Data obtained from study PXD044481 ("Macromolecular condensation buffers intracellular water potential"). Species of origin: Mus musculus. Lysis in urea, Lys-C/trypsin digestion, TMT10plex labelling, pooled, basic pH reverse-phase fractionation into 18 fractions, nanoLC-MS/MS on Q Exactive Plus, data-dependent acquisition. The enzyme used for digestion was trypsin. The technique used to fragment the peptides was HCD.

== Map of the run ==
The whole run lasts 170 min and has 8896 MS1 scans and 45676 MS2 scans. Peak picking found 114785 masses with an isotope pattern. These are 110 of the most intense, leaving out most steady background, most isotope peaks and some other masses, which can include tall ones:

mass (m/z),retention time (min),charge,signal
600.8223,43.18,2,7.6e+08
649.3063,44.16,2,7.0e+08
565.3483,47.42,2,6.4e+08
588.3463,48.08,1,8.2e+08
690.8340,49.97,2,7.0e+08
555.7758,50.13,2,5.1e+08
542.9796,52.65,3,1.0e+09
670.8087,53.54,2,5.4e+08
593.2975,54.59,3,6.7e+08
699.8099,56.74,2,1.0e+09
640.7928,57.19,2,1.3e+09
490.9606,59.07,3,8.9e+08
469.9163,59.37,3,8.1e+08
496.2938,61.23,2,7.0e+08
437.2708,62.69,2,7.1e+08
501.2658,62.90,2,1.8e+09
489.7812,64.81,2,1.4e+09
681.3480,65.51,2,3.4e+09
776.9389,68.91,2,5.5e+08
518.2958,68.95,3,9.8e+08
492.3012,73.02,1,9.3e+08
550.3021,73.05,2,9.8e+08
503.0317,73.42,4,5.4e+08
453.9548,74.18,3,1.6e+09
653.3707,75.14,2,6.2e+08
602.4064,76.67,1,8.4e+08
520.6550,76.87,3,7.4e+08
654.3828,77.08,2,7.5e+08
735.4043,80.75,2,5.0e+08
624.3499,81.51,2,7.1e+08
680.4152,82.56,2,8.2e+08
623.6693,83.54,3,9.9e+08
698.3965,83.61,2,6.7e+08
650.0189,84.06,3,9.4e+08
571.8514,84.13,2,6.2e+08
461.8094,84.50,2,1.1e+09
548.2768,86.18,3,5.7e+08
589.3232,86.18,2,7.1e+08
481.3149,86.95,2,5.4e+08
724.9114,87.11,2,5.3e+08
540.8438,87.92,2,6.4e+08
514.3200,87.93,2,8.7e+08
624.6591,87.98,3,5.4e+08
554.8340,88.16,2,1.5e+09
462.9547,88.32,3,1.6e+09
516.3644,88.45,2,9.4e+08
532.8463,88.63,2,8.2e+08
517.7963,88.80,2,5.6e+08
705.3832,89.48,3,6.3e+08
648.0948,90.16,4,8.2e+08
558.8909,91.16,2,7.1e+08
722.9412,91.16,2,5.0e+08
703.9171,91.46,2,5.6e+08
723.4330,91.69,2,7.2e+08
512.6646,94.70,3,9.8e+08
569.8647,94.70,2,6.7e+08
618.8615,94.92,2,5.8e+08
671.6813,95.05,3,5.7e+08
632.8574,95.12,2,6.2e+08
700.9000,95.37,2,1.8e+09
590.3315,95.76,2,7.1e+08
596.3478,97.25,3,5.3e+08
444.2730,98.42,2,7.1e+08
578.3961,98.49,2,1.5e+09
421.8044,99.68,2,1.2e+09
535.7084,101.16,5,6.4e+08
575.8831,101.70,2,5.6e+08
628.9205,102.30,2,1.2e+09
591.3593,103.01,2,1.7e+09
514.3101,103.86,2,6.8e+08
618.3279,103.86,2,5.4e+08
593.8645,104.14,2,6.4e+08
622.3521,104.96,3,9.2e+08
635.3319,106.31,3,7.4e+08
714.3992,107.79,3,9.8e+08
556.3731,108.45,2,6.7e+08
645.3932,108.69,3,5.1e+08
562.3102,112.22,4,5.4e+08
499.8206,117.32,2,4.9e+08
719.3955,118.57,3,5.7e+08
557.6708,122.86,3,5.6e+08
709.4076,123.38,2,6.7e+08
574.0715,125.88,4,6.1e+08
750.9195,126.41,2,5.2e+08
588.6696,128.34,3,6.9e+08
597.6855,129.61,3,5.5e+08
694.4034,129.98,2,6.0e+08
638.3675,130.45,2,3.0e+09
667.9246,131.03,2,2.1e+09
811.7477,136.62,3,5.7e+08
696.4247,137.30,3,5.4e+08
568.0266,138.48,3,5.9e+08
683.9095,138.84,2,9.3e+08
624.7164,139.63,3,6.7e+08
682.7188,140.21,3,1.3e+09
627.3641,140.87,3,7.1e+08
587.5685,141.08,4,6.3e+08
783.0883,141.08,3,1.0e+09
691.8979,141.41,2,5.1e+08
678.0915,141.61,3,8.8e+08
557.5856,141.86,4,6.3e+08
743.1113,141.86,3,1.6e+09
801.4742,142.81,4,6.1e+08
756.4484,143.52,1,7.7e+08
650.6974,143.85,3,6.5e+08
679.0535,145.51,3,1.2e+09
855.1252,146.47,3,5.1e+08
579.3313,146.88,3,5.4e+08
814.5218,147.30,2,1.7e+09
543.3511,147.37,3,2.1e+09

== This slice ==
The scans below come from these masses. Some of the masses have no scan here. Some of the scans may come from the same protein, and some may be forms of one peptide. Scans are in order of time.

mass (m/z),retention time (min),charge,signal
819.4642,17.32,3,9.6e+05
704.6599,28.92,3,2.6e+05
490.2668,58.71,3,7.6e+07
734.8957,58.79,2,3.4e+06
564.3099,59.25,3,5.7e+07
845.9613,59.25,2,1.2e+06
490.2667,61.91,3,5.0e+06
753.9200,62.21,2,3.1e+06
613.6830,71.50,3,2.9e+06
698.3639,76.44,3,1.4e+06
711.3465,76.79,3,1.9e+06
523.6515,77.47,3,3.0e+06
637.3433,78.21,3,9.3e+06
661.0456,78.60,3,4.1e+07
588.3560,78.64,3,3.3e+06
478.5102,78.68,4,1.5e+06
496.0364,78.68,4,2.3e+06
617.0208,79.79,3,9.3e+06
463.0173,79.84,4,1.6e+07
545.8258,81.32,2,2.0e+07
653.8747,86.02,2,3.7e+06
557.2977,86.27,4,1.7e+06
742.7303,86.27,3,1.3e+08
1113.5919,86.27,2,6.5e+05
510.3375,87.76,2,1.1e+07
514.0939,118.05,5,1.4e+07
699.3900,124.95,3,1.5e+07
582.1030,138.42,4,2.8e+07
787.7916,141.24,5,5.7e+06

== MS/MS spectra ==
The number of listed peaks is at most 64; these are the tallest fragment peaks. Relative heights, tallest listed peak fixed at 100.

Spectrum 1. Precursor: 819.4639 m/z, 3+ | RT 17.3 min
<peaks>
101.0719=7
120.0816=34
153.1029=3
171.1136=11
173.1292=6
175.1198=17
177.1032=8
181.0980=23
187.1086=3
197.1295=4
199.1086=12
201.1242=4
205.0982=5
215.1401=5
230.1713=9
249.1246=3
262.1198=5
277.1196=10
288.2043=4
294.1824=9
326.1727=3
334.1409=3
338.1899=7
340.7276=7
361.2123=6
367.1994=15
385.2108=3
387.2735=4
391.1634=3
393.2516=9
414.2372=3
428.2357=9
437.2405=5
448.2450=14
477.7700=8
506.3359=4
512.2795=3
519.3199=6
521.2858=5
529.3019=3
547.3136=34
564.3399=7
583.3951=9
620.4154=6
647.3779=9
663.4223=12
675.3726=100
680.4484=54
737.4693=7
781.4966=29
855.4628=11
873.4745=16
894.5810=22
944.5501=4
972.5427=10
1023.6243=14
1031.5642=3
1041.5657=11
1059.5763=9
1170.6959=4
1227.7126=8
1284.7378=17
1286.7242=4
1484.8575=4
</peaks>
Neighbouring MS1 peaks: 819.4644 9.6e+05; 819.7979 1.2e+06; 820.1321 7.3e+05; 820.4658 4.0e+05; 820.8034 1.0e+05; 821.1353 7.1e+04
Peak annotations: y1 +R = 175.1198 | y2 +L = 288.2043 | y3 +V = 387.2735 | y5 +PV = 583.3951 | y6 +P = 680.4484 | y6(2+) = 340.7276 | y7 +T = 781.4966 | y8 +I = 894.5810 | y9 +E = 1023.6243 | y10 +F = 1170.6959 | y11 +G = 1227.7126 | y12 +G = 1284.7378 | y14 +SL = 1484.8575 | b1 +[+229.1629]-M = 361.2123 | b2 +S = 448.2450 | b3 +V = 547.3136 | b4 +Q = 675.3726 | b6 +PT = 873.4745 | b7 +V = 972.5427 | b8 +S = 1059.5763 | y6-NH3 = 663.4223 | b3-H2O = 529.3019 | b6-H2O = 855.4628 | b8-H2O = 1041.5657 | a3 = 519.3199 | a4 = 647.3779 | a7 = 944.5501 | internal LG = 171.1136 | internal TV-CO = 173.1292 | internal GF-CO = 177.1032 | internal PT-H2O = 181.0980 | internal SV = 187.1086 | internal PV = 197.1295 | internal PT = 199.1086 | internal TV = 201.1242 | internal GF = 205.0982 | internal IT = 215.1401 | internal FE-CO = 249.1246 | internal GGF = 262.1198 | internal FE = 277.1196 | internal PPV = 294.1824 | internal GFE = 334.1409 | internal PTVS = 385.2108 | internal GGFE = 391.1634 | internal PPVV = 393.2516 | internal PPVVL = 506.3359 | Q immonium = 101.0719 | F immonium = 120.0816 | cleaved tag = 230.1713
Proposed sequence: [+229.1629]-MSVQPTVSLGGFEITPPVVLR [firm]
From: Nucleophosmin (Npm1, Q61937)

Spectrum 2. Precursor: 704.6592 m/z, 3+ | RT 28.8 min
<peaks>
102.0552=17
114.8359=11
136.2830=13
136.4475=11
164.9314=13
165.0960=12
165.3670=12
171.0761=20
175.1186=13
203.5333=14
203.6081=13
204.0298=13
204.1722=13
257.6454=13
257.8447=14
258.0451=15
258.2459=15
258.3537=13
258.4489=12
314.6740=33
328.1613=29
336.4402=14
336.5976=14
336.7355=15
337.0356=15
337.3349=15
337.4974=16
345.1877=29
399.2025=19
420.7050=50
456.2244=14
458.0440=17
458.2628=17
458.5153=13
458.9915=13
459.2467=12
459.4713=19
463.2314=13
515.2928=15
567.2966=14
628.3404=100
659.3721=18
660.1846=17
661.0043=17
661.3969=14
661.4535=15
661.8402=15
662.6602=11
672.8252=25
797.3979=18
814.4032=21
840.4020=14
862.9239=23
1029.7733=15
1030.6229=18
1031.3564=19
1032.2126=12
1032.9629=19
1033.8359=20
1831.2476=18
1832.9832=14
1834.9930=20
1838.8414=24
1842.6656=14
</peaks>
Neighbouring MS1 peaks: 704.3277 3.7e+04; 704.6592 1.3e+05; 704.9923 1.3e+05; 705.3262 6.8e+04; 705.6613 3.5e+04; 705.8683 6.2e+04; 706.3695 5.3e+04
Peak annotations: nothing assigned
Proposed sequence: no confident match

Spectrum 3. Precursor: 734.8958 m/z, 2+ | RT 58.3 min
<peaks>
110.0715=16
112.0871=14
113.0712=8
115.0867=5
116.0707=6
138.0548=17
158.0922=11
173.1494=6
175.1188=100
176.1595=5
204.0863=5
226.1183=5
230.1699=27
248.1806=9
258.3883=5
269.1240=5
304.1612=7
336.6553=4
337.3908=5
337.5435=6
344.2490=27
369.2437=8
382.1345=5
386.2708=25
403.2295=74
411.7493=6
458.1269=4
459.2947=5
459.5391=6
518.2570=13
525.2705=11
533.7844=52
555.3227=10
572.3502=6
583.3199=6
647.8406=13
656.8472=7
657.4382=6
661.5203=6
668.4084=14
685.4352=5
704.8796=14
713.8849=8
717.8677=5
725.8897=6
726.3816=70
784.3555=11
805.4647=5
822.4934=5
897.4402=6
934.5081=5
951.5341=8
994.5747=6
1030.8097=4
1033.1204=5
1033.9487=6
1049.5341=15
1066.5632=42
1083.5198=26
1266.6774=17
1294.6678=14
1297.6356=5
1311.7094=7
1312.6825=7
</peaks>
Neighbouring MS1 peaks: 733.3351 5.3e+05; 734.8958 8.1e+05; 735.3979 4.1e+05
Peak annotations: y1 +R = 175.1188 | y2 +E = 304.1612 | y3 +V = 403.2295 | y4 +D = 518.2570 | y6 +HE = 784.3555 | y7 +I = 897.4402 | y8 +W = 1083.5198 | b1 +[+229.1629]-R = 386.2708 | b2 +W = 572.3502 | b3 +I = 685.4352 | b4 +H = 822.4934 | b4(2+) = 411.7493 | b5 +E = 951.5341 | b6 +D = 1066.5632 | b6(2+) = 533.7844 | b7(2+) +V = 583.3199 | b8 +E = 1294.6678 | b8(2+) = 647.8406 | y1-NH3 = 158.0922 | b2-NH3 = 555.3227 | b3-NH3 = 668.4084 | b4-NH3 = 805.4647 | b5-NH3 = 934.5081 | b6-NH3 = 1049.5341 | b6-NH3(2+) = 525.2705 | a3 = 657.4382 | a8 = 1266.6774 | precursor-H2O(2+) = 725.8897 | precursor-NH3(2+) = 726.3816 | internal HED = 382.1345 | H immonium = 110.0715 | R-NH3 immonium = 112.0871 | cleaved tag = 230.1699
Proposed sequence: [+229.1629]-RWIHEDVER [firm]
From: Calumenin (Calu, O35887)

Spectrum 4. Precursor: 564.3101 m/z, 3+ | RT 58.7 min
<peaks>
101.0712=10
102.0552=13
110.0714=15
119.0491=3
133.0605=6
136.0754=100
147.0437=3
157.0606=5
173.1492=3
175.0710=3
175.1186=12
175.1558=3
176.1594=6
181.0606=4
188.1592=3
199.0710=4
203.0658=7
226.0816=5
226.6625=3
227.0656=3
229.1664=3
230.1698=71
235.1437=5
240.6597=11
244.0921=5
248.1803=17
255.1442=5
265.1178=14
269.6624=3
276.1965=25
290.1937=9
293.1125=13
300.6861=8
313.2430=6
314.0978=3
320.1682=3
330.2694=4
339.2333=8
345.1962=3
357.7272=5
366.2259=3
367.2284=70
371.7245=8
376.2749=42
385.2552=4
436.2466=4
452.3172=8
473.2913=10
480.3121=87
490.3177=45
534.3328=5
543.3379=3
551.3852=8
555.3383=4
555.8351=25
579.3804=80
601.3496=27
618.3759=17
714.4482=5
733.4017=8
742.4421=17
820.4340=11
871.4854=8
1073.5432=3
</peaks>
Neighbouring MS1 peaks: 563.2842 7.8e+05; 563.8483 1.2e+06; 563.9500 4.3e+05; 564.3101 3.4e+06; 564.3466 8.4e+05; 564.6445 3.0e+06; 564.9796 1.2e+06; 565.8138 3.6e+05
Peak annotations: y1 +K[+229.1629] = 376.2749 | y2 +N = 490.3177 | y3 +Q = 618.3759 | y4 +D = 733.4017 | y5 +S = 820.4340 | b1 +[+229.1629]-H = 367.2284 | b2 +L = 480.3121 | b2(2+) = 240.6597 | b3 +V = 579.3804 | b3(2+) = 290.1937 | b4 +Y = 742.4421 | b4(2+) = 371.7245 | b5 +E = 871.4854 | b5(2+) = 436.2466 | b7 +SD = 1073.5432 | y2-NH3 = 473.2913 | y3-NH3 = 601.3496 | a1 = 339.2333 | a2 = 452.3172 | a3 = 551.3852 | a4 = 714.4482 | internal SD-CO = 175.0710 | internal SD = 203.0658 | internal DQ = 244.0921 | internal YE-CO = 265.1178 | internal YE = 293.1125 | Q immonium = 101.0712 | E immonium = 102.0552 | H immonium = 110.0714 | Y immonium = 136.0754 | cleaved tag = 230.1698
Proposed sequence: [+229.1629]-HLVYESDQNK[+229.1629] [firm]
From: Calumenin (Calu, O35887)

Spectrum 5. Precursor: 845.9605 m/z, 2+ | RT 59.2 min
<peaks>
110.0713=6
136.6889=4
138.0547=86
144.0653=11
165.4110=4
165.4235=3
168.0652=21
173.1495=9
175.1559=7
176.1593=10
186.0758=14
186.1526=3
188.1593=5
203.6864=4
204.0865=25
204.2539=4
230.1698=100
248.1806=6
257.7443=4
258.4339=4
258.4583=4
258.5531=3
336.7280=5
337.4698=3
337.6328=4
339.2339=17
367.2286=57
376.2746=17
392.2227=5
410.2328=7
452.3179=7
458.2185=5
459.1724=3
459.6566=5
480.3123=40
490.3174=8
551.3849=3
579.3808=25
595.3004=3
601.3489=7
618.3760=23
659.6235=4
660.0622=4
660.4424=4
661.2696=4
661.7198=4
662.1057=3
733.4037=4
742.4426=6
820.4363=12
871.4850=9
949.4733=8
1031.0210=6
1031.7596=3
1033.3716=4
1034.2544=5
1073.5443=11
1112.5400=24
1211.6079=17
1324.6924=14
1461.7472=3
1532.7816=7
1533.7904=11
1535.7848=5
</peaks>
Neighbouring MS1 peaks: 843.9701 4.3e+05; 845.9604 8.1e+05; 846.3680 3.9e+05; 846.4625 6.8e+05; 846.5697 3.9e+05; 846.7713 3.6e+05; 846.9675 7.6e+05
Same neutral mass as scan 4, at another charge and at about the same time. Shared peaks include that scan's b4, b5, b7, y1, y2, y3, y4 and y5.
Peak annotations: y1 +K[+229.1629] = 376.2746 | y2 +N = 490.3174 | y3 +Q = 618.3760 | y4 +D = 733.4037 | y5 +S = 820.4363 | y6 +E = 949.4733 | y7 +Y = 1112.5400 | y8 +V = 1211.6079 | y9 +L = 1324.6924 | b1 +[+229.1629]-H = 367.2286 | b2 +L = 480.3123 | b3 +V = 579.3808 | b4 +Y = 742.4426 | b5 +E = 871.4850 | b7 +SD = 1073.5443 | y3-NH3 = 601.3489 | a1 = 339.2339 | a2 = 452.3179 | a3 = 551.3849 | H immonium = 110.0713 | cleaved tag = 230.1698
Proposed sequence: [+229.1629]-HLVYESDQNK[+229.1629] [firm]
From: Calumenin (Calu, O35887)

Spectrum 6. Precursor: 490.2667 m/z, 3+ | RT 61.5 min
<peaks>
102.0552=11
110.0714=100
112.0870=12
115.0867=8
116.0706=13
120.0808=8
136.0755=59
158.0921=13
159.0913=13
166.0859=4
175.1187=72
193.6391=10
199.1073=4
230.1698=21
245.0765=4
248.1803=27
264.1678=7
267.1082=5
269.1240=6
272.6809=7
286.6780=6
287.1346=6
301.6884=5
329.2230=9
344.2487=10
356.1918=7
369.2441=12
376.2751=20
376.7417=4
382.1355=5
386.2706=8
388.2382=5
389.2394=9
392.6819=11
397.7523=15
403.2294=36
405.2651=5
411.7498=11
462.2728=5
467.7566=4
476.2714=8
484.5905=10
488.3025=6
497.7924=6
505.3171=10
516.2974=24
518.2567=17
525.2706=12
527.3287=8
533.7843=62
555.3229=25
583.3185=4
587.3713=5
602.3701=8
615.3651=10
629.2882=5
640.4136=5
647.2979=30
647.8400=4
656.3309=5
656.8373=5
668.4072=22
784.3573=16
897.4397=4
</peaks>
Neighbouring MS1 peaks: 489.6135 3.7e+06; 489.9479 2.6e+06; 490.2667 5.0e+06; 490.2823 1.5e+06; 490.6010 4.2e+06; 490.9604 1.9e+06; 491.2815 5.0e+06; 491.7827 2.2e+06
The same neutral mass as scan 3, at another charge, but 3 min later. The peaks in common include scan 3's b6(2+), b7(2+), b8(2+), y1, y3, y4, y6 and y7.
Peak annotations: y1 +R = 175.1187 | y3 +VE = 403.2294 | y4 +D = 518.2567 | y5 +E = 647.2979 | y6 +H = 784.3573 | y6(2+) = 392.6819 | y7 +I = 897.4397 | b1 +[+229.1629]-R = 386.2706 | b1(2+) = 193.6391 | b2(2+) +W = 286.6780 | b4(2+) +IH = 411.7498 | b5(2+) +E = 476.2714 | b6(2+) +D = 533.7843 | b7(2+) +V = 583.3185 | b8(2+) +E = 647.8400 | y1-NH3 = 158.0921 | y2-NH3 = 287.1346 | y5-H2O = 629.2882 | b2-NH3 = 555.3229 | b3-NH3 = 668.4072 | b5-NH3(2+) = 467.7566 | b6-NH3(2+) = 525.2706 | precursor-NH3(3+) = 484.5905 | internal ED = 245.0765 | internal HE = 267.1082 | internal HED = 382.1355 | E immonium = 102.0552 | H immonium = 110.0714 | R-NH3 immonium = 112.0870 | W immonium = 159.0913 | cleaved tag = 230.1698
Proposed sequence: [+229.1629]-RWIHEDVER [firm]
From: Calumenin (Calu, O35887)

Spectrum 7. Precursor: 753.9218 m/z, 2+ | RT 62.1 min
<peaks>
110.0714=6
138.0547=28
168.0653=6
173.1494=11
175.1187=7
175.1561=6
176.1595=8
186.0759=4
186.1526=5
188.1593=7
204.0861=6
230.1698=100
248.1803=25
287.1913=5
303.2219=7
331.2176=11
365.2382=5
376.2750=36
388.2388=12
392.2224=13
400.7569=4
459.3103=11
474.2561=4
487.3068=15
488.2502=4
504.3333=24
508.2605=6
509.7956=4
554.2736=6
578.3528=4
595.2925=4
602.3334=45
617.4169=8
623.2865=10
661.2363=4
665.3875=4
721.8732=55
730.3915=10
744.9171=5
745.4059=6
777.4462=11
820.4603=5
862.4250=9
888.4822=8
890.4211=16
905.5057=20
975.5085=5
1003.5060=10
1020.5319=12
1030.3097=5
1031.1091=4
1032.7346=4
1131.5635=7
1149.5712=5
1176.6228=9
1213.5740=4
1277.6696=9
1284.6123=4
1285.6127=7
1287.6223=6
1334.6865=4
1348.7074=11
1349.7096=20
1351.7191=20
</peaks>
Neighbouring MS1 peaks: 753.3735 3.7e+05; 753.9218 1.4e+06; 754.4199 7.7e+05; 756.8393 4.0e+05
Peak annotations: y1 +K[+229.1629] = 376.2750 | y2 +Q = 504.3333 | y3 +I = 617.4169 | y4 +C[+57.0215] = 777.4462 | y5 +Q = 905.5057 | y6 +D = 1020.5319 | y8 +GV = 1176.6228 | b1 +[+229.1629]-T = 331.2176 | b2 +G = 388.2388 | b3 +V = 487.3068 | b4 +D = 602.3334 | b5 +Q = 730.3915 | b6 +C[+57.0215] = 890.4211 | b7 +I = 1003.5060 | b8 +Q = 1131.5635 | y5-NH3 = 888.4822 | a1 = 303.2219 | a3 = 459.3103 | a6 = 862.4250 | a7 = 975.5085 | precursor-H2O(2+) = 744.9171 | precursor-NH3(2+) = 745.4059 | cleaved tag = 230.1698
Proposed sequence: [+229.1629]-TGVDQC[+57.0215]IQK[+229.1629] [firm]
From: Mediator of RNA polymerase II transcription subunit 28 (Med28, Q920D3)

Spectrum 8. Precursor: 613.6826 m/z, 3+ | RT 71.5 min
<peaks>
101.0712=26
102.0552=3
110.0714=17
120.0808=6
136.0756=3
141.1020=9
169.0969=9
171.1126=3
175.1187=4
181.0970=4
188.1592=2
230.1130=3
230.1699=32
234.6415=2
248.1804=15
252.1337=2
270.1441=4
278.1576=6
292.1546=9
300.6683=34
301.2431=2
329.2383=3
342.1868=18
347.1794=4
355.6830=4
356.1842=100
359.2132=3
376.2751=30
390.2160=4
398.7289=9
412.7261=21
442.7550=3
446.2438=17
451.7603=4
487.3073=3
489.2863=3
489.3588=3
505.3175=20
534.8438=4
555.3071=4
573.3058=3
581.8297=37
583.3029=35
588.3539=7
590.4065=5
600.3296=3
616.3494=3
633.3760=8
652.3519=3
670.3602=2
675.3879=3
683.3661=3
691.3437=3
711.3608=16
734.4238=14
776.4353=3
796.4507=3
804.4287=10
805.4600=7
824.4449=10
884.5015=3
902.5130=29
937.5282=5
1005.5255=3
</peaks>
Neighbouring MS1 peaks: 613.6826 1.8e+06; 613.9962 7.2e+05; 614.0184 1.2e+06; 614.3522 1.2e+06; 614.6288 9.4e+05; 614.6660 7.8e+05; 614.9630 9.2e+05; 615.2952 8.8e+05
Peak annotations: y1 +K[+229.1629] = 376.2751 | y2 +E = 505.3175 | y3 +Q = 633.3760 | y4 +T = 734.4238 | y5 +A = 805.4600 | y6 +P = 902.5130 | y6(2+) = 451.7603 | b2 +[+229.1629]-TD = 446.2438 | b3 +H = 583.3029 | b3(2+) = 292.1546 | b4 +Q = 711.3608 | b4(2+) = 356.1842 | b5 +L = 824.4449 | b5(2+) = 412.7261 | b6 +L = 937.5282 | y2-H2O = 487.3073 | y3-NH3 = 616.3494 | y6-H2O = 884.5015 | y6-H2O(2+) = 442.7550 | b4-H2O(2+) = 347.1794 | a3 = 555.3071 | a4 = 683.3661 | a5 = 796.4507 | internal PA-CO = 141.1020 | internal PA = 169.0969 | internal TQ = 230.1130 | internal PAT-H2O = 252.1337 | internal PAT = 270.1441 | Q immonium = 101.0712 | E immonium = 102.0552 | H immonium = 110.0714 | cleaved tag = 230.1699
Proposed sequence: [+229.1629]-TDHQLLPATQEK[+229.1629] [firm]
From: Threonine--tRNA ligase 2, cytoplasmic (Tars3, Q8BLY2)
Likely co-fragmented peptide: [+229.1629]-GLTSSEPTSVM[+15.9949]EK[+229.1629], charge 3, m/z 614.00; its peaks: b4 = 588.3539 | y3 = 652.3519 | b5 = 675.3879 | b6 = 804.4287

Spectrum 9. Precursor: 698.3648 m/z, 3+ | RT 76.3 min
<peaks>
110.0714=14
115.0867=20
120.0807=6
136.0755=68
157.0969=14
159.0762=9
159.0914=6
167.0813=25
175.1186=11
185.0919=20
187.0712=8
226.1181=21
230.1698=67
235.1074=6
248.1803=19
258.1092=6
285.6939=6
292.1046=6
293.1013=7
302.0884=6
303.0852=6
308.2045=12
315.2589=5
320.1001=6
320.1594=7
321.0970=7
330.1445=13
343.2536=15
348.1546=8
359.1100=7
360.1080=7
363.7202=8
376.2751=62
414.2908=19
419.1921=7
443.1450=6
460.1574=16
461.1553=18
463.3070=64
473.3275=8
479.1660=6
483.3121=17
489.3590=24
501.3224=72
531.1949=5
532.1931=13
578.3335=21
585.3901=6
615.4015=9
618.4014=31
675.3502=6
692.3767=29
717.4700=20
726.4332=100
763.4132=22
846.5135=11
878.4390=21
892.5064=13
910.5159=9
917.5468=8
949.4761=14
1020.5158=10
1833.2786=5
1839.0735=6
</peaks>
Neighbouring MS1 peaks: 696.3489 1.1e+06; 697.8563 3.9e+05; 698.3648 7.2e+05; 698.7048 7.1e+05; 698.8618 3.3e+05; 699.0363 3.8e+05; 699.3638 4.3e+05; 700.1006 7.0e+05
Peak annotations: y1 +K[+229.1629] = 376.2751 | y2 +S = 463.3070 | y3 +D = 578.3335 | y4 +N = 692.3767 | y5 +A = 763.4132 | y6 +D = 878.4390 | y7 +A = 949.4761 | y8 +A = 1020.5158 | b1 +[+229.1629]-L = 343.2536 | b2 +A = 414.2908 | b3 +S = 501.3224 | b5 +PQ = 726.4332 | b7 +PS = 910.5159 | y4-NH3 = 675.3502 | b3-H2O = 483.3121 | b7-H2O = 892.5064 | a1 = 315.2589 | a3 = 473.3275 | internal SP-CO = 157.0969 | internal AS = 159.0762 | internal SP-H2O = 167.0813 | internal SP = 185.0919 | internal AD = 187.0712 | internal PQ = 226.1181 | internal YA = 235.1074 | internal AAD = 258.1092 | internal PSY-H2O = 330.1445 | internal PSY = 348.1546 | internal PSYA = 419.1921 | Y immonium = 136.0755 | cleaved tag = 230.1698
Proposed sequence: [+229.1629]-LASPQPSYAADANDSK[+229.1629] [firm]
From: Transcription factor Gibbin (Ahdc1, Q6PAL7)

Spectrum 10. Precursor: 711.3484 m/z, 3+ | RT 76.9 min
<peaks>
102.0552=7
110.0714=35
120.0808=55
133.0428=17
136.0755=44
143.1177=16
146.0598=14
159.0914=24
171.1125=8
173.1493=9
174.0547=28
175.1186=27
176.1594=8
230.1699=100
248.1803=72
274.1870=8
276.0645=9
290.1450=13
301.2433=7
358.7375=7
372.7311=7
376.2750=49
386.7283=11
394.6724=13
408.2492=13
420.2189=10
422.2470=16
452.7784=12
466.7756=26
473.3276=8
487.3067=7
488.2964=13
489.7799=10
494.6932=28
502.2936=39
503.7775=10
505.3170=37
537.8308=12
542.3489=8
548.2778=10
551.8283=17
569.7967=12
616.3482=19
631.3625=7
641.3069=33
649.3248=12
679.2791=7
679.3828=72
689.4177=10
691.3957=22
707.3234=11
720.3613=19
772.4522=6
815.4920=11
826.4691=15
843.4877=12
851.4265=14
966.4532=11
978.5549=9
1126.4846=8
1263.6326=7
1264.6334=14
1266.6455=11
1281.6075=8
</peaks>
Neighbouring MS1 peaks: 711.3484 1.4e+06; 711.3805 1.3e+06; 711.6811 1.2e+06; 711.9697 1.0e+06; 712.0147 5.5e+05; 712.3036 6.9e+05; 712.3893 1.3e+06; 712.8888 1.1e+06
Peak annotations: y1 +K[+229.1629] = 376.2750 | y2 +E = 505.3170 | y3 +W = 691.3957 | y4 +C[+57.0215] = 851.4265 | y5 +D = 966.4532 | y6 +C[+57.0215] = 1126.4846 | b5 = 772.4522 | b5(2+) = 386.7283 | b6 +A = 843.4877 | b6(2+) = 422.2470 | b7(2+) +Y = 503.7775 | b9 +C[+57.0215]D = 1281.6075 | b9(2+) = 641.3069 | y2-H2O = 487.3067 | a6 = 815.4920 | E immonium = 102.0552 | C(cam) immonium = 133.0428 | Y immonium = 136.0755 | W immonium = 159.0914 | cleaved tag = 230.1699
Proposed sequence: [+229.1629]-RTSPTAYC[+57.0215]DC[+57.0215]WEK[+229.1629] [firm]
From: E3 ubiquitin-protein ligase UBR5 (Ubr5, Q80TP3)

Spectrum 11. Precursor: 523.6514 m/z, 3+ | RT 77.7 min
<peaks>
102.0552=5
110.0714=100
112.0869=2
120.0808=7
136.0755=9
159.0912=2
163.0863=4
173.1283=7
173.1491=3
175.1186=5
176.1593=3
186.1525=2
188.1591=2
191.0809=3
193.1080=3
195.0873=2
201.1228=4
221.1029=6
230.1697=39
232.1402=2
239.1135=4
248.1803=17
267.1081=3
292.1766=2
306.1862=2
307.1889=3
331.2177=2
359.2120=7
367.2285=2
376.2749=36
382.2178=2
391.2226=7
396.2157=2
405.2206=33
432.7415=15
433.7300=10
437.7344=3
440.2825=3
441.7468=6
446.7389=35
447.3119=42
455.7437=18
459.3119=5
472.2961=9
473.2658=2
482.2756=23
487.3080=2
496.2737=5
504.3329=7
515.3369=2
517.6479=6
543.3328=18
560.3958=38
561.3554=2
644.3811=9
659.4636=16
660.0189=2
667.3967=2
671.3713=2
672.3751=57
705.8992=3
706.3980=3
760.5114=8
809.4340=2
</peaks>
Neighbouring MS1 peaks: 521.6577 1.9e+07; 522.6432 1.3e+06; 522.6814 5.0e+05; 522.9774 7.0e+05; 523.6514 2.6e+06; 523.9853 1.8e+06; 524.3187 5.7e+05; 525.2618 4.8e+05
Peak annotations: y1 +K[+229.1629] = 376.2749 | y2 +A = 447.3119 | y3 +I = 560.3958 | y4 +V = 659.4636 | y5 +T = 760.5114 | b1 +[+229.1629]-E = 359.2120 | b2 +L = 472.2961 | b3 +A = 543.3328 | b4 +E = 672.3751 | b5 +H = 809.4340 | b5(2+) = 405.2206 | b6(2+) +T = 455.7437 | y6-H2O(2+) = 440.2825 | b5-H2O(2+) = 396.2157 | b6-H2O(2+) = 446.7389 | b7-H2O(2+) = 496.2737 | a1 = 331.2177 | a3 = 515.3369 | a4 = 644.3811 | precursor-H2O(3+) = 517.6479 | internal TV-CO = 173.1283 | internal TV = 201.1228 | internal HT-H2O = 221.1029 | internal HT = 239.1135 | internal EH = 267.1081 | E immonium = 102.0552 | H immonium = 110.0714 | cleaved tag = 230.1697
Proposed sequence: [+229.1629]-ELAEHTVIAK[+229.1629] [firm]
From: Threonine--tRNA ligase 2, cytoplasmic (Tars3, Q8BLY2)

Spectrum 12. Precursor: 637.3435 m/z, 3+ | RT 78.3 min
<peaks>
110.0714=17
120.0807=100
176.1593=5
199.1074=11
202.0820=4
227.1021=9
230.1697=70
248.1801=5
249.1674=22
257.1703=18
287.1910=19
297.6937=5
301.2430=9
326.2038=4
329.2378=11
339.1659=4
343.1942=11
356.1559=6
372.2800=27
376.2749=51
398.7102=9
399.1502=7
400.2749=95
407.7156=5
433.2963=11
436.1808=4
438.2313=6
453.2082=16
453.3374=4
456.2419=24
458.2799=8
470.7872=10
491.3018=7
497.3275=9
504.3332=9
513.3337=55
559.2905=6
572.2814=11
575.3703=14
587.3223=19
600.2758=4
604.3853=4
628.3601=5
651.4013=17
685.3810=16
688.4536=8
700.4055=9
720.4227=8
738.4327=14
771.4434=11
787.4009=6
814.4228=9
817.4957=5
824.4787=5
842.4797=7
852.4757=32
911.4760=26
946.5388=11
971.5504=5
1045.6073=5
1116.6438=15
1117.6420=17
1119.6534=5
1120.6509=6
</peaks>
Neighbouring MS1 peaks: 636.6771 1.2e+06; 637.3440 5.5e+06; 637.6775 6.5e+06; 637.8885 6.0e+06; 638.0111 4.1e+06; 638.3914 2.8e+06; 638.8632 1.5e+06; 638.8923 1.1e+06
Peak annotations: y1 +K[+229.1629] = 376.2749 | y2 +H = 513.3337 | y2(2+) = 257.1703 | y3 +D = 628.3601 | y4 +G = 685.3810 | y4(2+) = 343.1942 | y5 +E = 814.4228 | y5(2+) = 407.7156 | y6 +P = 911.4760 | y6(2+) = 456.2419 | b1 +[+229.1629]-G = 287.1910 | b2 +L = 400.2749 | b3 +P = 497.3275 | b5 +PG = 651.4013 | b6 +S = 738.4327 | b7 +N = 852.4757 | y5-H2O(2+) = 398.7102 | b6-H2O = 720.4227 | a2 = 372.2800 | a7 = 824.4787 | internal PE-CO = 199.1074 | internal SN = 202.0820 | internal PE = 227.1021 | internal PPGS = 339.1659 | internal PGSN = 356.1559 | internal PEGD = 399.1502 | internal PPGSN = 453.2082 | internal PPGSNF = 600.2758 | H immonium = 110.0714 | F immonium = 120.0807 | cleaved tag = 230.1697
Proposed sequence: [+229.1629]-GLPPGSNFPEGDHK[+229.1629] [firm]
From: Sushi-repeat-containing protein SRPX (Srpx, Q9R0M3)
Likely co-fragmented peptide: [+229.1629]-VEEIAAGK[+229.1629], charge 2, m/z 637.89; its peaks: y2 = 433.2963 | b2 = 458.2799 | y3 = 504.3332 | y4 = 575.3703 | b3 = 587.3223 | y5 = 688.4536 | b4 = 700.4055 | b5 = 771.4434 | y6 = 817.4957 | b6 = 842.4797 | y7 = 946.5388

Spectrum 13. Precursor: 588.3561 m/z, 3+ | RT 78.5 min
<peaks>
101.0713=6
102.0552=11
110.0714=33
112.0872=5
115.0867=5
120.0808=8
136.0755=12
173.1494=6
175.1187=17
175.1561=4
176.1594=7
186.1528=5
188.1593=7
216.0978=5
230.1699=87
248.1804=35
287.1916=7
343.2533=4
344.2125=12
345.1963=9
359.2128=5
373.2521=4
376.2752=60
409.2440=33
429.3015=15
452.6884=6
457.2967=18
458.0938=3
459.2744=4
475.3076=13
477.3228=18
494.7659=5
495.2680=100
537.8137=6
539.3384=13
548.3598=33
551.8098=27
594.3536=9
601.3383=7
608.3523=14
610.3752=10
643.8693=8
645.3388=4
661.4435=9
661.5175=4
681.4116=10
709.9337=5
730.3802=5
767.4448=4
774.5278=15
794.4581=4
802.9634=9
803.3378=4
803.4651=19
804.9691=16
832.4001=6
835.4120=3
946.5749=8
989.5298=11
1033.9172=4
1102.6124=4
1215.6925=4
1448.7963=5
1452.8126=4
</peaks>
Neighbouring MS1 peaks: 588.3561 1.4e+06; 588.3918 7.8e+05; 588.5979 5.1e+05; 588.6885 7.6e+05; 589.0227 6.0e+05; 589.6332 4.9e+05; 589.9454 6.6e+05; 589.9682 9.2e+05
Peak annotations: y1 +K[+229.1629] = 376.2752 | y2 +T = 477.3228 | y3 +A = 548.3598 | y4 +I = 661.4435 | y5 +L = 774.5278 | y7 +GD = 946.5749 | y9(2+) +K[+229.1629]D = 709.9337 | b1 +[+229.1629]-D = 345.1963 | b3(2+) +K[+229.1629]D = 409.2440 | b5 +GD = 989.5298 | b5(2+) = 495.2680 | b6 +L = 1102.6124 | b6(2+) = 551.8098 | b7 +I = 1215.6925 | b7(2+) = 608.3523 | b8(2+) +A = 643.8693 | internal K[+229.1629]DGD = 645.3388 | cleaved tag = 230.1699
Proposed sequence: [+229.1629]-DK[+229.1629]DGDLIATK[+229.1629] [firm]
From: Calumenin (Calu, O35887)

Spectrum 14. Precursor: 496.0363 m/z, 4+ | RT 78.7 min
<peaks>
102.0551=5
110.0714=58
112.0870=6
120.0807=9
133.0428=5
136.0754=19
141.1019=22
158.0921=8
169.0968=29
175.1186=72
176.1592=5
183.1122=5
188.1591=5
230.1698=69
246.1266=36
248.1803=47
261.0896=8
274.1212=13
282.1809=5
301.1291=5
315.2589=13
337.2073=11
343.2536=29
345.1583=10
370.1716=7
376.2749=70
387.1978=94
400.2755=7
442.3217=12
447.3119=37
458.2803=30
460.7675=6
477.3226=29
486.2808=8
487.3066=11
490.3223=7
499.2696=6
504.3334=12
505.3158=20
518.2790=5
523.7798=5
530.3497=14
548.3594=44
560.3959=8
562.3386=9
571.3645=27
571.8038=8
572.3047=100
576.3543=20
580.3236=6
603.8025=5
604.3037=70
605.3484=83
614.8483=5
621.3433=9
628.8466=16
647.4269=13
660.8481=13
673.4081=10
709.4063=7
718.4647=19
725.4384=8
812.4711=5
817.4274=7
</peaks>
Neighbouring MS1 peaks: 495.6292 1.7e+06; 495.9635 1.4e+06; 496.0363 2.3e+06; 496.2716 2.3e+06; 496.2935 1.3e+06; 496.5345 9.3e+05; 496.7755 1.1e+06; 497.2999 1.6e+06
Against scan 13, this peptide measures about 218.07 Da heavier. Recurring here: that scan's y1, y2 and y3. Moved by the same mass, divided by the ion's charge: that scan's b3(2+) to 518.2790 (b5(2+) here), b5(2+) to 604.3037 (b7(2+) here), b6(2+) to 660.8481 (b8(2+) here).
Peak annotations: y1 +K[+229.1629] = 376.2749 | y2 +T = 477.3226 | y3 +A = 548.3594 | b4(2+) = 460.7675 | b5(2+) +D = 518.2790 | b7(2+) +GD = 604.3037 | b8(2+) +L = 660.8481 | y3-H2O = 530.3497 | b3-CH4SO = 499.2696 | cleaved tag = 230.1698
Proposed sequence: [+229.1629]-M[+15.9949]ADK[+229.1629]DGDLIATK[+229.1629] [firm]
From: Calumenin (Calu, O35887)
Likely co-fragmented peptide: [+229.1629]-LVEPGSPAEK[+229.1629], charge 3, m/z 495.63; its peaks: b2 = 442.3217 | y2 = 505.3158 | b3 = 571.3645 | y3 = 576.3543 | y4 = 673.4081 | b5 = 725.4384 | b6 = 812.4711

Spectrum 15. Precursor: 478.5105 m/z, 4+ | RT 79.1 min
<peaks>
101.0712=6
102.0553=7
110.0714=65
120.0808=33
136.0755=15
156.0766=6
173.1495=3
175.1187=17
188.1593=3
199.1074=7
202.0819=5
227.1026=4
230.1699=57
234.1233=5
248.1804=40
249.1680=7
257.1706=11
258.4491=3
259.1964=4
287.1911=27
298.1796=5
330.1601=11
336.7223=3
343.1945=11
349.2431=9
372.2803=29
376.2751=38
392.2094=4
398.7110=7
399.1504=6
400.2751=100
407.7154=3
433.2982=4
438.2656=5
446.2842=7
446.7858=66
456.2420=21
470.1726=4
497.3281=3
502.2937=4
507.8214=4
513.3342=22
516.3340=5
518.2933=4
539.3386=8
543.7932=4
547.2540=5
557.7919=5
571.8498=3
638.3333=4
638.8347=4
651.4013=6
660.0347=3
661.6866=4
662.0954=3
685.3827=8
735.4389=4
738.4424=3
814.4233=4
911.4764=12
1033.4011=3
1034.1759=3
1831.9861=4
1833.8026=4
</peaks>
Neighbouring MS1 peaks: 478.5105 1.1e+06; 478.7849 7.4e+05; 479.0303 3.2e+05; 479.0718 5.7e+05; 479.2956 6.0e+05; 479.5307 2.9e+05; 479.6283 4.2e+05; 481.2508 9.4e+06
Peak annotations: y1 +K[+229.1629] = 376.2751 | y2 +H = 513.3342 | y2(2+) = 257.1706 | y4 +GD = 685.3827 | y4(2+) = 343.1945 | y5 +E = 814.4233 | y5(2+) = 407.7154 | y6 +P = 911.4764 | y6(2+) = 456.2420 | b1 +[+229.1629]-G = 287.1911 | b2 +L = 400.2751 | b3 +P = 497.3281 | b5 +PG = 651.4013 | y5-H2O(2+) = 398.7110 | a1 = 259.1964 | a2 = 372.2803 | internal PE-CO = 199.1074 | internal SN = 202.0819 | internal PE = 227.1026 | internal PEGD = 399.1504 | E immonium = 102.0553 | H immonium = 110.0714 | F immonium = 120.0808 | cleaved tag = 230.1699
Proposed sequence: [+229.1629]-GLPPGSNFPEGDHK[+229.1629] selected as M+1 [firm]
From: Sushi-repeat-containing protein SRPX (Srpx, Q9R0M3)

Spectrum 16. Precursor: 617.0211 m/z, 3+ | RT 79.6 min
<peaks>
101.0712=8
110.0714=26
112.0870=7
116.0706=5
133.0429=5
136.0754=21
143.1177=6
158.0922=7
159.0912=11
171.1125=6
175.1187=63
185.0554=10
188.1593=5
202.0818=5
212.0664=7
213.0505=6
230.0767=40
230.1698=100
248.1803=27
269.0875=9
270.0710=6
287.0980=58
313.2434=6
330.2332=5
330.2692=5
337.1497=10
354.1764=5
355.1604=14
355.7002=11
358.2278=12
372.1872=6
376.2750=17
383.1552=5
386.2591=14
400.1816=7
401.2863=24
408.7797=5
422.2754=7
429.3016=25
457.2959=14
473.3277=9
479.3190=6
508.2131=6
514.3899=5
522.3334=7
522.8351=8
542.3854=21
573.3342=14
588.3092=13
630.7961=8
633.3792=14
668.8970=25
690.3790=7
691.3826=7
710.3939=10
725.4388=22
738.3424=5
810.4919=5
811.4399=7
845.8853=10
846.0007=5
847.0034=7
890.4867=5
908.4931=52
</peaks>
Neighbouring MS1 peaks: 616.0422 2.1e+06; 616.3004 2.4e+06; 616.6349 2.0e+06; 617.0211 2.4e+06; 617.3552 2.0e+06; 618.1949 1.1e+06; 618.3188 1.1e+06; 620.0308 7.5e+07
Peak annotations: y1 +R = 175.1187 | y3 +II = 401.2863 | y5 +GD = 573.3342 | y6 +H = 710.3939 | y6(2+) = 355.7002 | y7 +T = 811.4399 | y8 +P = 908.4931 | y9(2+) +K[+229.1629] = 633.3792 | y10(2+) +A = 668.8970 | y11(2+) +L = 725.4388 | y13(2+) +GL = 810.4919 | b2 +DN = 230.0767 | b3 +G = 287.0980 | b4 +L = 400.1816 | y1-NH3 = 158.0922 | y8-H2O = 890.4867 | b2-H2O = 212.0664 | b2-NH3 = 213.0505 | b3-H2O = 269.0875 | b3-NH3 = 270.0710 | b4-NH3 = 383.1552 | a2 = 202.0818 | a4 = 372.1872 | internal GL-CO = 143.1177 | internal GL = 171.1125 | internal AK[+229.1629] = 429.3016 | internal PTHGD = 508.2131 | internal LAK[+229.1629] = 542.3854 | H immonium = 110.0714 | R-NH3 immonium = 112.0870 | cleaved tag = 230.1698
Proposed sequence: DNGLLAK[+229.1629]PTHGDIIR [firm]
From: Ornithine aminotransferase, mitochondrial (Oat, P29758)

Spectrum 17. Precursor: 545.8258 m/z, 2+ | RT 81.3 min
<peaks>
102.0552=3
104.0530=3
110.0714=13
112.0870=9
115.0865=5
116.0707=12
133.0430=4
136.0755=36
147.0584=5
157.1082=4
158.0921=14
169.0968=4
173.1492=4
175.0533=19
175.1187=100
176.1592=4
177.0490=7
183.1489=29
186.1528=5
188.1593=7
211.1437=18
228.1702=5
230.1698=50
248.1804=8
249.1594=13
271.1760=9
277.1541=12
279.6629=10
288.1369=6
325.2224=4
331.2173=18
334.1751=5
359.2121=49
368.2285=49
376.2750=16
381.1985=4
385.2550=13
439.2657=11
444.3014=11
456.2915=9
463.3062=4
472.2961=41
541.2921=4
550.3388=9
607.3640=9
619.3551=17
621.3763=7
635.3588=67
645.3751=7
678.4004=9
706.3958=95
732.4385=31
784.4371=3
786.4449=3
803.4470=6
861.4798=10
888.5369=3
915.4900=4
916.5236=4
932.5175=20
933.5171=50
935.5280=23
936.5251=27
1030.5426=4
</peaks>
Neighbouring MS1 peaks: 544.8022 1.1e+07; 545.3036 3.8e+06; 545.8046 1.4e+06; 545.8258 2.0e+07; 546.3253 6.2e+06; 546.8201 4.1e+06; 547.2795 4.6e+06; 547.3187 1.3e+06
Peak annotations: y1 +R = 175.1187 | y3 +PI = 385.2550 | y4 +A = 456.2915 | y5 +Y = 619.3551 | y6 +I = 732.4385 | b1 +[+229.1629]-E = 359.2121 | b2 +I = 472.2961 | b3 +Y = 635.3588 | b4 +A = 706.3958 | b5 +P = 803.4470 | b6 +I = 916.5236 | y1-H2O = 157.1082 | y1-NH3 = 158.0921 | y2-NH3 = 271.1760 | y3-NH3 = 368.2285 | y4-NH3 = 439.2657 | a1 = 331.2173 | a2 = 444.3014 | a3 = 607.3640 | a4 = 678.4004 | a6 = 888.5369 | internal AP = 169.0968 | internal PI-CO = 183.1489 | internal PI = 211.1437 | internal IY-CO = 249.1594 | internal IY = 277.1541 | E immonium = 102.0552 | R-NH3 immonium = 112.0870 | Y immonium = 136.0755 | cleaved tag = 230.1698
Proposed sequence: [+229.1629]-EIYAPIR [firm]
From: Inactive hydroxysteroid dehydrogenase-like protein 1 (Hsdl1, Q8BTX9)

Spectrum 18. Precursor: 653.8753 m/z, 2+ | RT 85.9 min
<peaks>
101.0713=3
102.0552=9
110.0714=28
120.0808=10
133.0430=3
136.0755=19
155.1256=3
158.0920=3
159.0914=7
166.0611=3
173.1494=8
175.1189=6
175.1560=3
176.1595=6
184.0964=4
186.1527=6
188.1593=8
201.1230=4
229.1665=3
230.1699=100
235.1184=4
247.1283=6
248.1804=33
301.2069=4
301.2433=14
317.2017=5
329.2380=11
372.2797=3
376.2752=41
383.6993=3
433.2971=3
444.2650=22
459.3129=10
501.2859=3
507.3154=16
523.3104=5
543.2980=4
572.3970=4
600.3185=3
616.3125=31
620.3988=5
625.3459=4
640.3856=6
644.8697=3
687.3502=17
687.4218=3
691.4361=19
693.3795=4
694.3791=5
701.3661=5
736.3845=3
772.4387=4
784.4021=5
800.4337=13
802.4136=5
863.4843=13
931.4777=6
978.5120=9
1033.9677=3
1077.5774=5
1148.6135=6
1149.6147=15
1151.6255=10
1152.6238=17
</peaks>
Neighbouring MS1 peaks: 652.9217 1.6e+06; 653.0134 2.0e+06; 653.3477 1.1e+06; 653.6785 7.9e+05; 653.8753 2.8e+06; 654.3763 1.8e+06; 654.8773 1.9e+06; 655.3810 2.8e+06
Peak annotations: y1 +K[+229.1629] = 376.2752 | y2 +M = 507.3154 | y3 +L = 620.3988 | y4 +A = 691.4361 | y6 +GD = 863.4843 | y7 +D = 978.5120 | b1 +[+229.1629]-V = 329.2380 | b2 +D = 444.2650 | b3 +G = 501.2859 | b4 +D = 616.3125 | b5 +A = 687.3502 | b6 +L = 800.4337 | b7 +M = 931.4777 | a1 = 301.2433 | a6 = 772.4387 | precursor-H2O(2+) = 644.8697 | cleaved tag = 230.1699
Proposed sequence: [+229.1629]-VDGDALMK[+229.1629] [firm]
From: Protein LLP homolog (Llph, Q9D945)

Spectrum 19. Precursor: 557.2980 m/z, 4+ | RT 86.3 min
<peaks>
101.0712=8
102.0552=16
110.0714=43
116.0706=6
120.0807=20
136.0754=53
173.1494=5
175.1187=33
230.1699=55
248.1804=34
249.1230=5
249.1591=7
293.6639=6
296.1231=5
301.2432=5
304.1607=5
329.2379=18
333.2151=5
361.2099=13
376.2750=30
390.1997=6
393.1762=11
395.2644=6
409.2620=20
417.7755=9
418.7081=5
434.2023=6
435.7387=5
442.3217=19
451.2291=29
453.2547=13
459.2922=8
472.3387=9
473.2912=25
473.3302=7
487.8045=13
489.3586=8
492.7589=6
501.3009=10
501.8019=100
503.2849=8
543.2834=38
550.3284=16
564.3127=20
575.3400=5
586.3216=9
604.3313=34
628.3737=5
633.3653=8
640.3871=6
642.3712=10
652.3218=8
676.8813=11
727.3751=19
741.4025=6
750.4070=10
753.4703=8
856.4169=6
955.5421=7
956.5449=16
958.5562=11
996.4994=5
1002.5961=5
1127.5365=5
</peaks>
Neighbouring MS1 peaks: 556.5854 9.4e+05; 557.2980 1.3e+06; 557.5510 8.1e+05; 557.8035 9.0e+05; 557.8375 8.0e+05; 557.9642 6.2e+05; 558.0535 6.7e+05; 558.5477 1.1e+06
Peak annotations: y1 +R = 175.1187 | y2 +E = 304.1607 | y3 +F = 451.2291 | y4 +I = 564.3127 | y5 +Y = 727.3751 | y6 +E = 856.4169 | y9 +PSS = 1127.5365 | b3(2+) +[+229.1629]-K[+229.1629]TE = 409.2620 | b4(2+) +Q = 473.2912 | b5 +G = 1002.5961 | b5(2+) = 501.8019 | b6(2+) +P = 550.3284 | b8(2+) +PS = 642.3712 | b10(2+) +SE = 750.4070 | y3-NH3 = 434.2023 | b8-H2O(2+) = 633.3653 | b9-H2O(2+) = 676.8813 | b10-H2O(2+) = 741.4025 | internal IFE = 390.1997 | Q immonium = 101.0712 | E immonium = 102.0552 | F immonium = 120.0807 | Y immonium = 136.0754 | cleaved tag = 230.1699
Proposed sequence: [+229.1629]-K[+229.1629]TEQGPPSSEYIFER [firm]
From: Ornithine aminotransferase, mitochondrial (Oat, P29758)

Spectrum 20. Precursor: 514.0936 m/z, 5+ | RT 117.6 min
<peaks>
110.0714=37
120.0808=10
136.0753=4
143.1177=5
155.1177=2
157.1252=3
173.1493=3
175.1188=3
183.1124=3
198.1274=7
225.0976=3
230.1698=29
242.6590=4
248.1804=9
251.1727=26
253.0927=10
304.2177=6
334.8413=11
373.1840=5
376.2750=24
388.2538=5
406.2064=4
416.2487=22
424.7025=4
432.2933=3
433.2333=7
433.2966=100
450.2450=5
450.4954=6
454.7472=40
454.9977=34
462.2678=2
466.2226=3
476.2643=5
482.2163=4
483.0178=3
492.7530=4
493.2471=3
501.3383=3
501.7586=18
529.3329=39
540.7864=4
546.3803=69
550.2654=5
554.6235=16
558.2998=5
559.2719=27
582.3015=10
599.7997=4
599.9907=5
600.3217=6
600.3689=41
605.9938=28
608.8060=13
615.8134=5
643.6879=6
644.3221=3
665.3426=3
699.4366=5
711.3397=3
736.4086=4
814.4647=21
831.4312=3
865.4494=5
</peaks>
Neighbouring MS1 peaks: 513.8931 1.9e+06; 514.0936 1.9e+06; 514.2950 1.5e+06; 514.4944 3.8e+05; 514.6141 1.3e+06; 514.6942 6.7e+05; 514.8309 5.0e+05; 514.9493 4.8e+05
Peak annotations: y1 +K[+229.1629] = 376.2750 | y2 +G = 433.2966 | y3 +L = 546.3803 | b1 +[+229.1629]-W = 416.2487 | b2 +L = 529.3329 | b3 +A = 600.3689 | b4 +V = 699.4366 | b5 +D = 814.4647 | b6(2+) +H = 476.2643 | b7(2+) +E = 540.7864 | b12(2+) = 831.4312 | b12(3+) = 554.6235 | a1 = 388.2538 | a2 = 501.3383 | internal DH-CO = 225.0976 | internal DH = 253.0927 | H immonium = 110.0714 | cleaved tag = 230.1698
Proposed sequence: [+229.1629]-WLAVDHENVRPDM[+15.9949]VLLGK[+229.1629] [good]
From: Ornithine aminotransferase, mitochondrial (Oat, P29758)

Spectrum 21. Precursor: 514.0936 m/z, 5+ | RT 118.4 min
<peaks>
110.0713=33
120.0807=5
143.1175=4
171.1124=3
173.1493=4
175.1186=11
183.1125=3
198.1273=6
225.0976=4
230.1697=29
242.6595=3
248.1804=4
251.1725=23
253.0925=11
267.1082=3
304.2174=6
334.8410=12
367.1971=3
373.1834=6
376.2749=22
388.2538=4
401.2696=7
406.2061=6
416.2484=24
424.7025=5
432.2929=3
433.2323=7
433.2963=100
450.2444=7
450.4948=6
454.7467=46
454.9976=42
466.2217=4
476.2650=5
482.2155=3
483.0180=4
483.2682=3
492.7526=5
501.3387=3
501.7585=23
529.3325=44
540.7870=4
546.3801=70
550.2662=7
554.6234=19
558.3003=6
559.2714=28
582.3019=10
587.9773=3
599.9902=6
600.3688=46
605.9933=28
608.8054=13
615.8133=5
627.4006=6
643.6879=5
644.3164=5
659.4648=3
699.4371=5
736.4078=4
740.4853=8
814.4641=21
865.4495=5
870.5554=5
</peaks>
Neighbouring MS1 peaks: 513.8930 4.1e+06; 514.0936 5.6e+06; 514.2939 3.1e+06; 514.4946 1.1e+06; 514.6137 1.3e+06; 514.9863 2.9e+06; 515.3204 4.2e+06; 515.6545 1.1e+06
The same precursor as scan 20. Shared peaks include that scan's b4, b5, b6(2+), b7(2+), b12(3+), y1, y2 and y3.
Peak annotations: y1 +K[+229.1629] = 376.2749 | y2 +G = 433.2963 | y3 +L = 546.3801 | y4 +L = 659.4648 | b1 +[+229.1629]-W = 416.2484 | b2 +L = 529.3325 | b3 +A = 600.3688 | b4 +V = 699.4371 | b5 +D = 814.4641 | b6(2+) +H = 476.2650 | b7(2+) +E = 540.7870 | b12(3+) = 554.6234 | a1 = 388.2538 | a2 = 501.3387 | internal AV-CO = 143.1175 | internal AV = 171.1124 | internal DH-CO = 225.0976 | internal DH = 253.0925 | internal HE = 267.1082 | H immonium = 110.0713 | cleaved tag = 230.1697
Proposed sequence: [+229.1629]-WLAVDHENVRPDM[+15.9949]VLLGK[+229.1629] [good]
From: Ornithine aminotransferase, mitochondrial (Oat, P29758)

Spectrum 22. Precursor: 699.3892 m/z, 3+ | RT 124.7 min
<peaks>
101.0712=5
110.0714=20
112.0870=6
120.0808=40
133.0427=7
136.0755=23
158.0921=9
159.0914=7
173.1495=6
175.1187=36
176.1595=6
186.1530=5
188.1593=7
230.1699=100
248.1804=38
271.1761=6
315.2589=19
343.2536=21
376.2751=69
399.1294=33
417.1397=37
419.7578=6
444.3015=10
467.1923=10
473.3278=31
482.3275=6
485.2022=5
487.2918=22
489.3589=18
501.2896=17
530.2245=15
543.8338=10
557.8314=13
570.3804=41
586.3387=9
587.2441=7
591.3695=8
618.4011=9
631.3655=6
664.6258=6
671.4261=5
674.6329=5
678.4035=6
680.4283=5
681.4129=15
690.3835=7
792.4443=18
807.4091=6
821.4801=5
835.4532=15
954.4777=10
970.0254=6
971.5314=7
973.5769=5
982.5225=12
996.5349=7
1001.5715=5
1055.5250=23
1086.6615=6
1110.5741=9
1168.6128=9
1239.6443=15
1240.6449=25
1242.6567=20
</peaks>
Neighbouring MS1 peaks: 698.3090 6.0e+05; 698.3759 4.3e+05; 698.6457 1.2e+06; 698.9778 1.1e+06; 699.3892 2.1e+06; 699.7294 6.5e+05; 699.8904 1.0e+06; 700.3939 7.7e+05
Peak annotations: y1 +K[+229.1629] = 376.2751 | y2 +L = 489.3589 | y3 +E = 618.4011 | y5 +GC[+57.0215] = 835.4532 | y6 +F = 982.5225 | b1 +[+229.1629]-L = 343.2536 | b5(2+) = 419.7578 | b6 +Y = 1001.5715 | b6(2+) = 501.2896 | b7(2+) +L = 557.8314 | b8(2+) +F = 631.3655 | b2-NH3 = 482.3275 | b5-NH3 = 821.4801 | a1 = 315.2589 | a6 = 973.5769 | Q immonium = 101.0712 | R-NH3 immonium = 112.0870 | F immonium = 120.0808 | C(cam) immonium = 133.0427 | Y immonium = 136.0755 | cleaved tag = 230.1699
Proposed sequence: [+229.1629]-LRPQNYLFGC[+57.0215]ELK[+229.1629] [good]
From: Nucleophosmin (Npm1, Q61937)

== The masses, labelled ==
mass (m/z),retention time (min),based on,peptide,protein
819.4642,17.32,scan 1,[+229.1629]-MSVQPTVSLGGFEITPPVVLR,Npm1
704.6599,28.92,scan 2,unknown,-
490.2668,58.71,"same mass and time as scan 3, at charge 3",[+229.1629]-RWIHEDVER,Calu
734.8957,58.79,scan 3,[+229.1629]-RWIHEDVER,Calu
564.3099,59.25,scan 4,[+229.1629]-HLVYESDQNK[+229.1629],Calu
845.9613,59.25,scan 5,[+229.1629]-HLVYESDQNK[+229.1629],Calu
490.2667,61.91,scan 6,[+229.1629]-RWIHEDVER,Calu
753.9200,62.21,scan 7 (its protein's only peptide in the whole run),[+229.1629]-TGVDQC[+57.0215]IQK[+229.1629],Med28 (rests on one peptide)
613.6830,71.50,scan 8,[+229.1629]-TDHQLLPATQEK[+229.1629],Tars3
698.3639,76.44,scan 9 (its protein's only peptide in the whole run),[+229.1629]-LASPQPSYAADANDSK[+229.1629],Ahdc1 (rests on one peptide)
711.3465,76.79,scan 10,[+229.1629]-RTSPTAYC[+57.0215]DC[+57.0215]WEK[+229.1629],Ubr5
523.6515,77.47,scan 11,[+229.1629]-ELAEHTVIAK[+229.1629],Tars3
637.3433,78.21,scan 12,[+229.1629]-GLPPGSNFPEGDHK[+229.1629],Srpx
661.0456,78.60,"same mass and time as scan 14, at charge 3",[+229.1629]-M[+15.9949]ADK[+229.1629]DGDLIATK[+229.1629],Calu
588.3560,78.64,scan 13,[+229.1629]-DK[+229.1629]DGDLIATK[+229.1629],Calu
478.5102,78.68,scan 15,[+229.1629]-GLPPGSNFPEGDHK[+229.1629] selected as M+1,Srpx
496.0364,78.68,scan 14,[+229.1629]-M[+15.9949]ADK[+229.1629]DGDLIATK[+229.1629],Calu
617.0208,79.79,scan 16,DNGLLAK[+229.1629]PTHGDIIR,Oat
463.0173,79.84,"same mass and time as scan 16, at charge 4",DNGLLAK[+229.1629]PTHGDIIR,Oat
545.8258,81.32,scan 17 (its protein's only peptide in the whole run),[+229.1629]-EIYAPIR,Hsdl1 (rests on one peptide)
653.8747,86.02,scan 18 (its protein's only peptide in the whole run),[+229.1629]-VDGDALMK[+229.1629],Llph (rests on one peptide)
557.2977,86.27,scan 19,[+229.1629]-K[+229.1629]TEQGPPSSEYIFER,Oat
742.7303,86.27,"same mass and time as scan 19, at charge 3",[+229.1629]-K[+229.1629]TEQGPPSSEYIFER,Oat
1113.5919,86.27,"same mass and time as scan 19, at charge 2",[+229.1629]-K[+229.1629]TEQGPPSSEYIFER,Oat
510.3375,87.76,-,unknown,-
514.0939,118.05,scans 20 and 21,[+229.1629]-WLAVDHENVRPDM[+15.9949]VLLGK[+229.1629],Oat
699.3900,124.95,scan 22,[+229.1629]-LRPQNYLFGC[+57.0215]ELK[+229.1629],Npm1
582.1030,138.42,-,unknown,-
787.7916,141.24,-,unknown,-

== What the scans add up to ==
- Scans 1 and 22: 2 peptides of Nucleophosmin (Npm1, Q61937). These scans cover residues 12-24 and 81-101 of its 292 residues.
- Scans 3, 4, 5, 6, 13 and 14: 4 peptides of Calumenin (Calu, O35887). These scans cover residues 103-111, 162-173 and 272-281 of its 315 residues.
- Scans 8 and 11: 2 peptides of Threonine--tRNA ligase 2, cytoplasmic (Tars3, Q8BLY2). These scans cover residues 132-143 and 179-188 of its 790 residues.
- Scans 16, 19, 20 and 21: 3 peptides of Ornithine aminotransferase, mitochondrial (Oat, P29758). These scans cover residues 32-46, 275-292 and 399-413 of its 439 residues.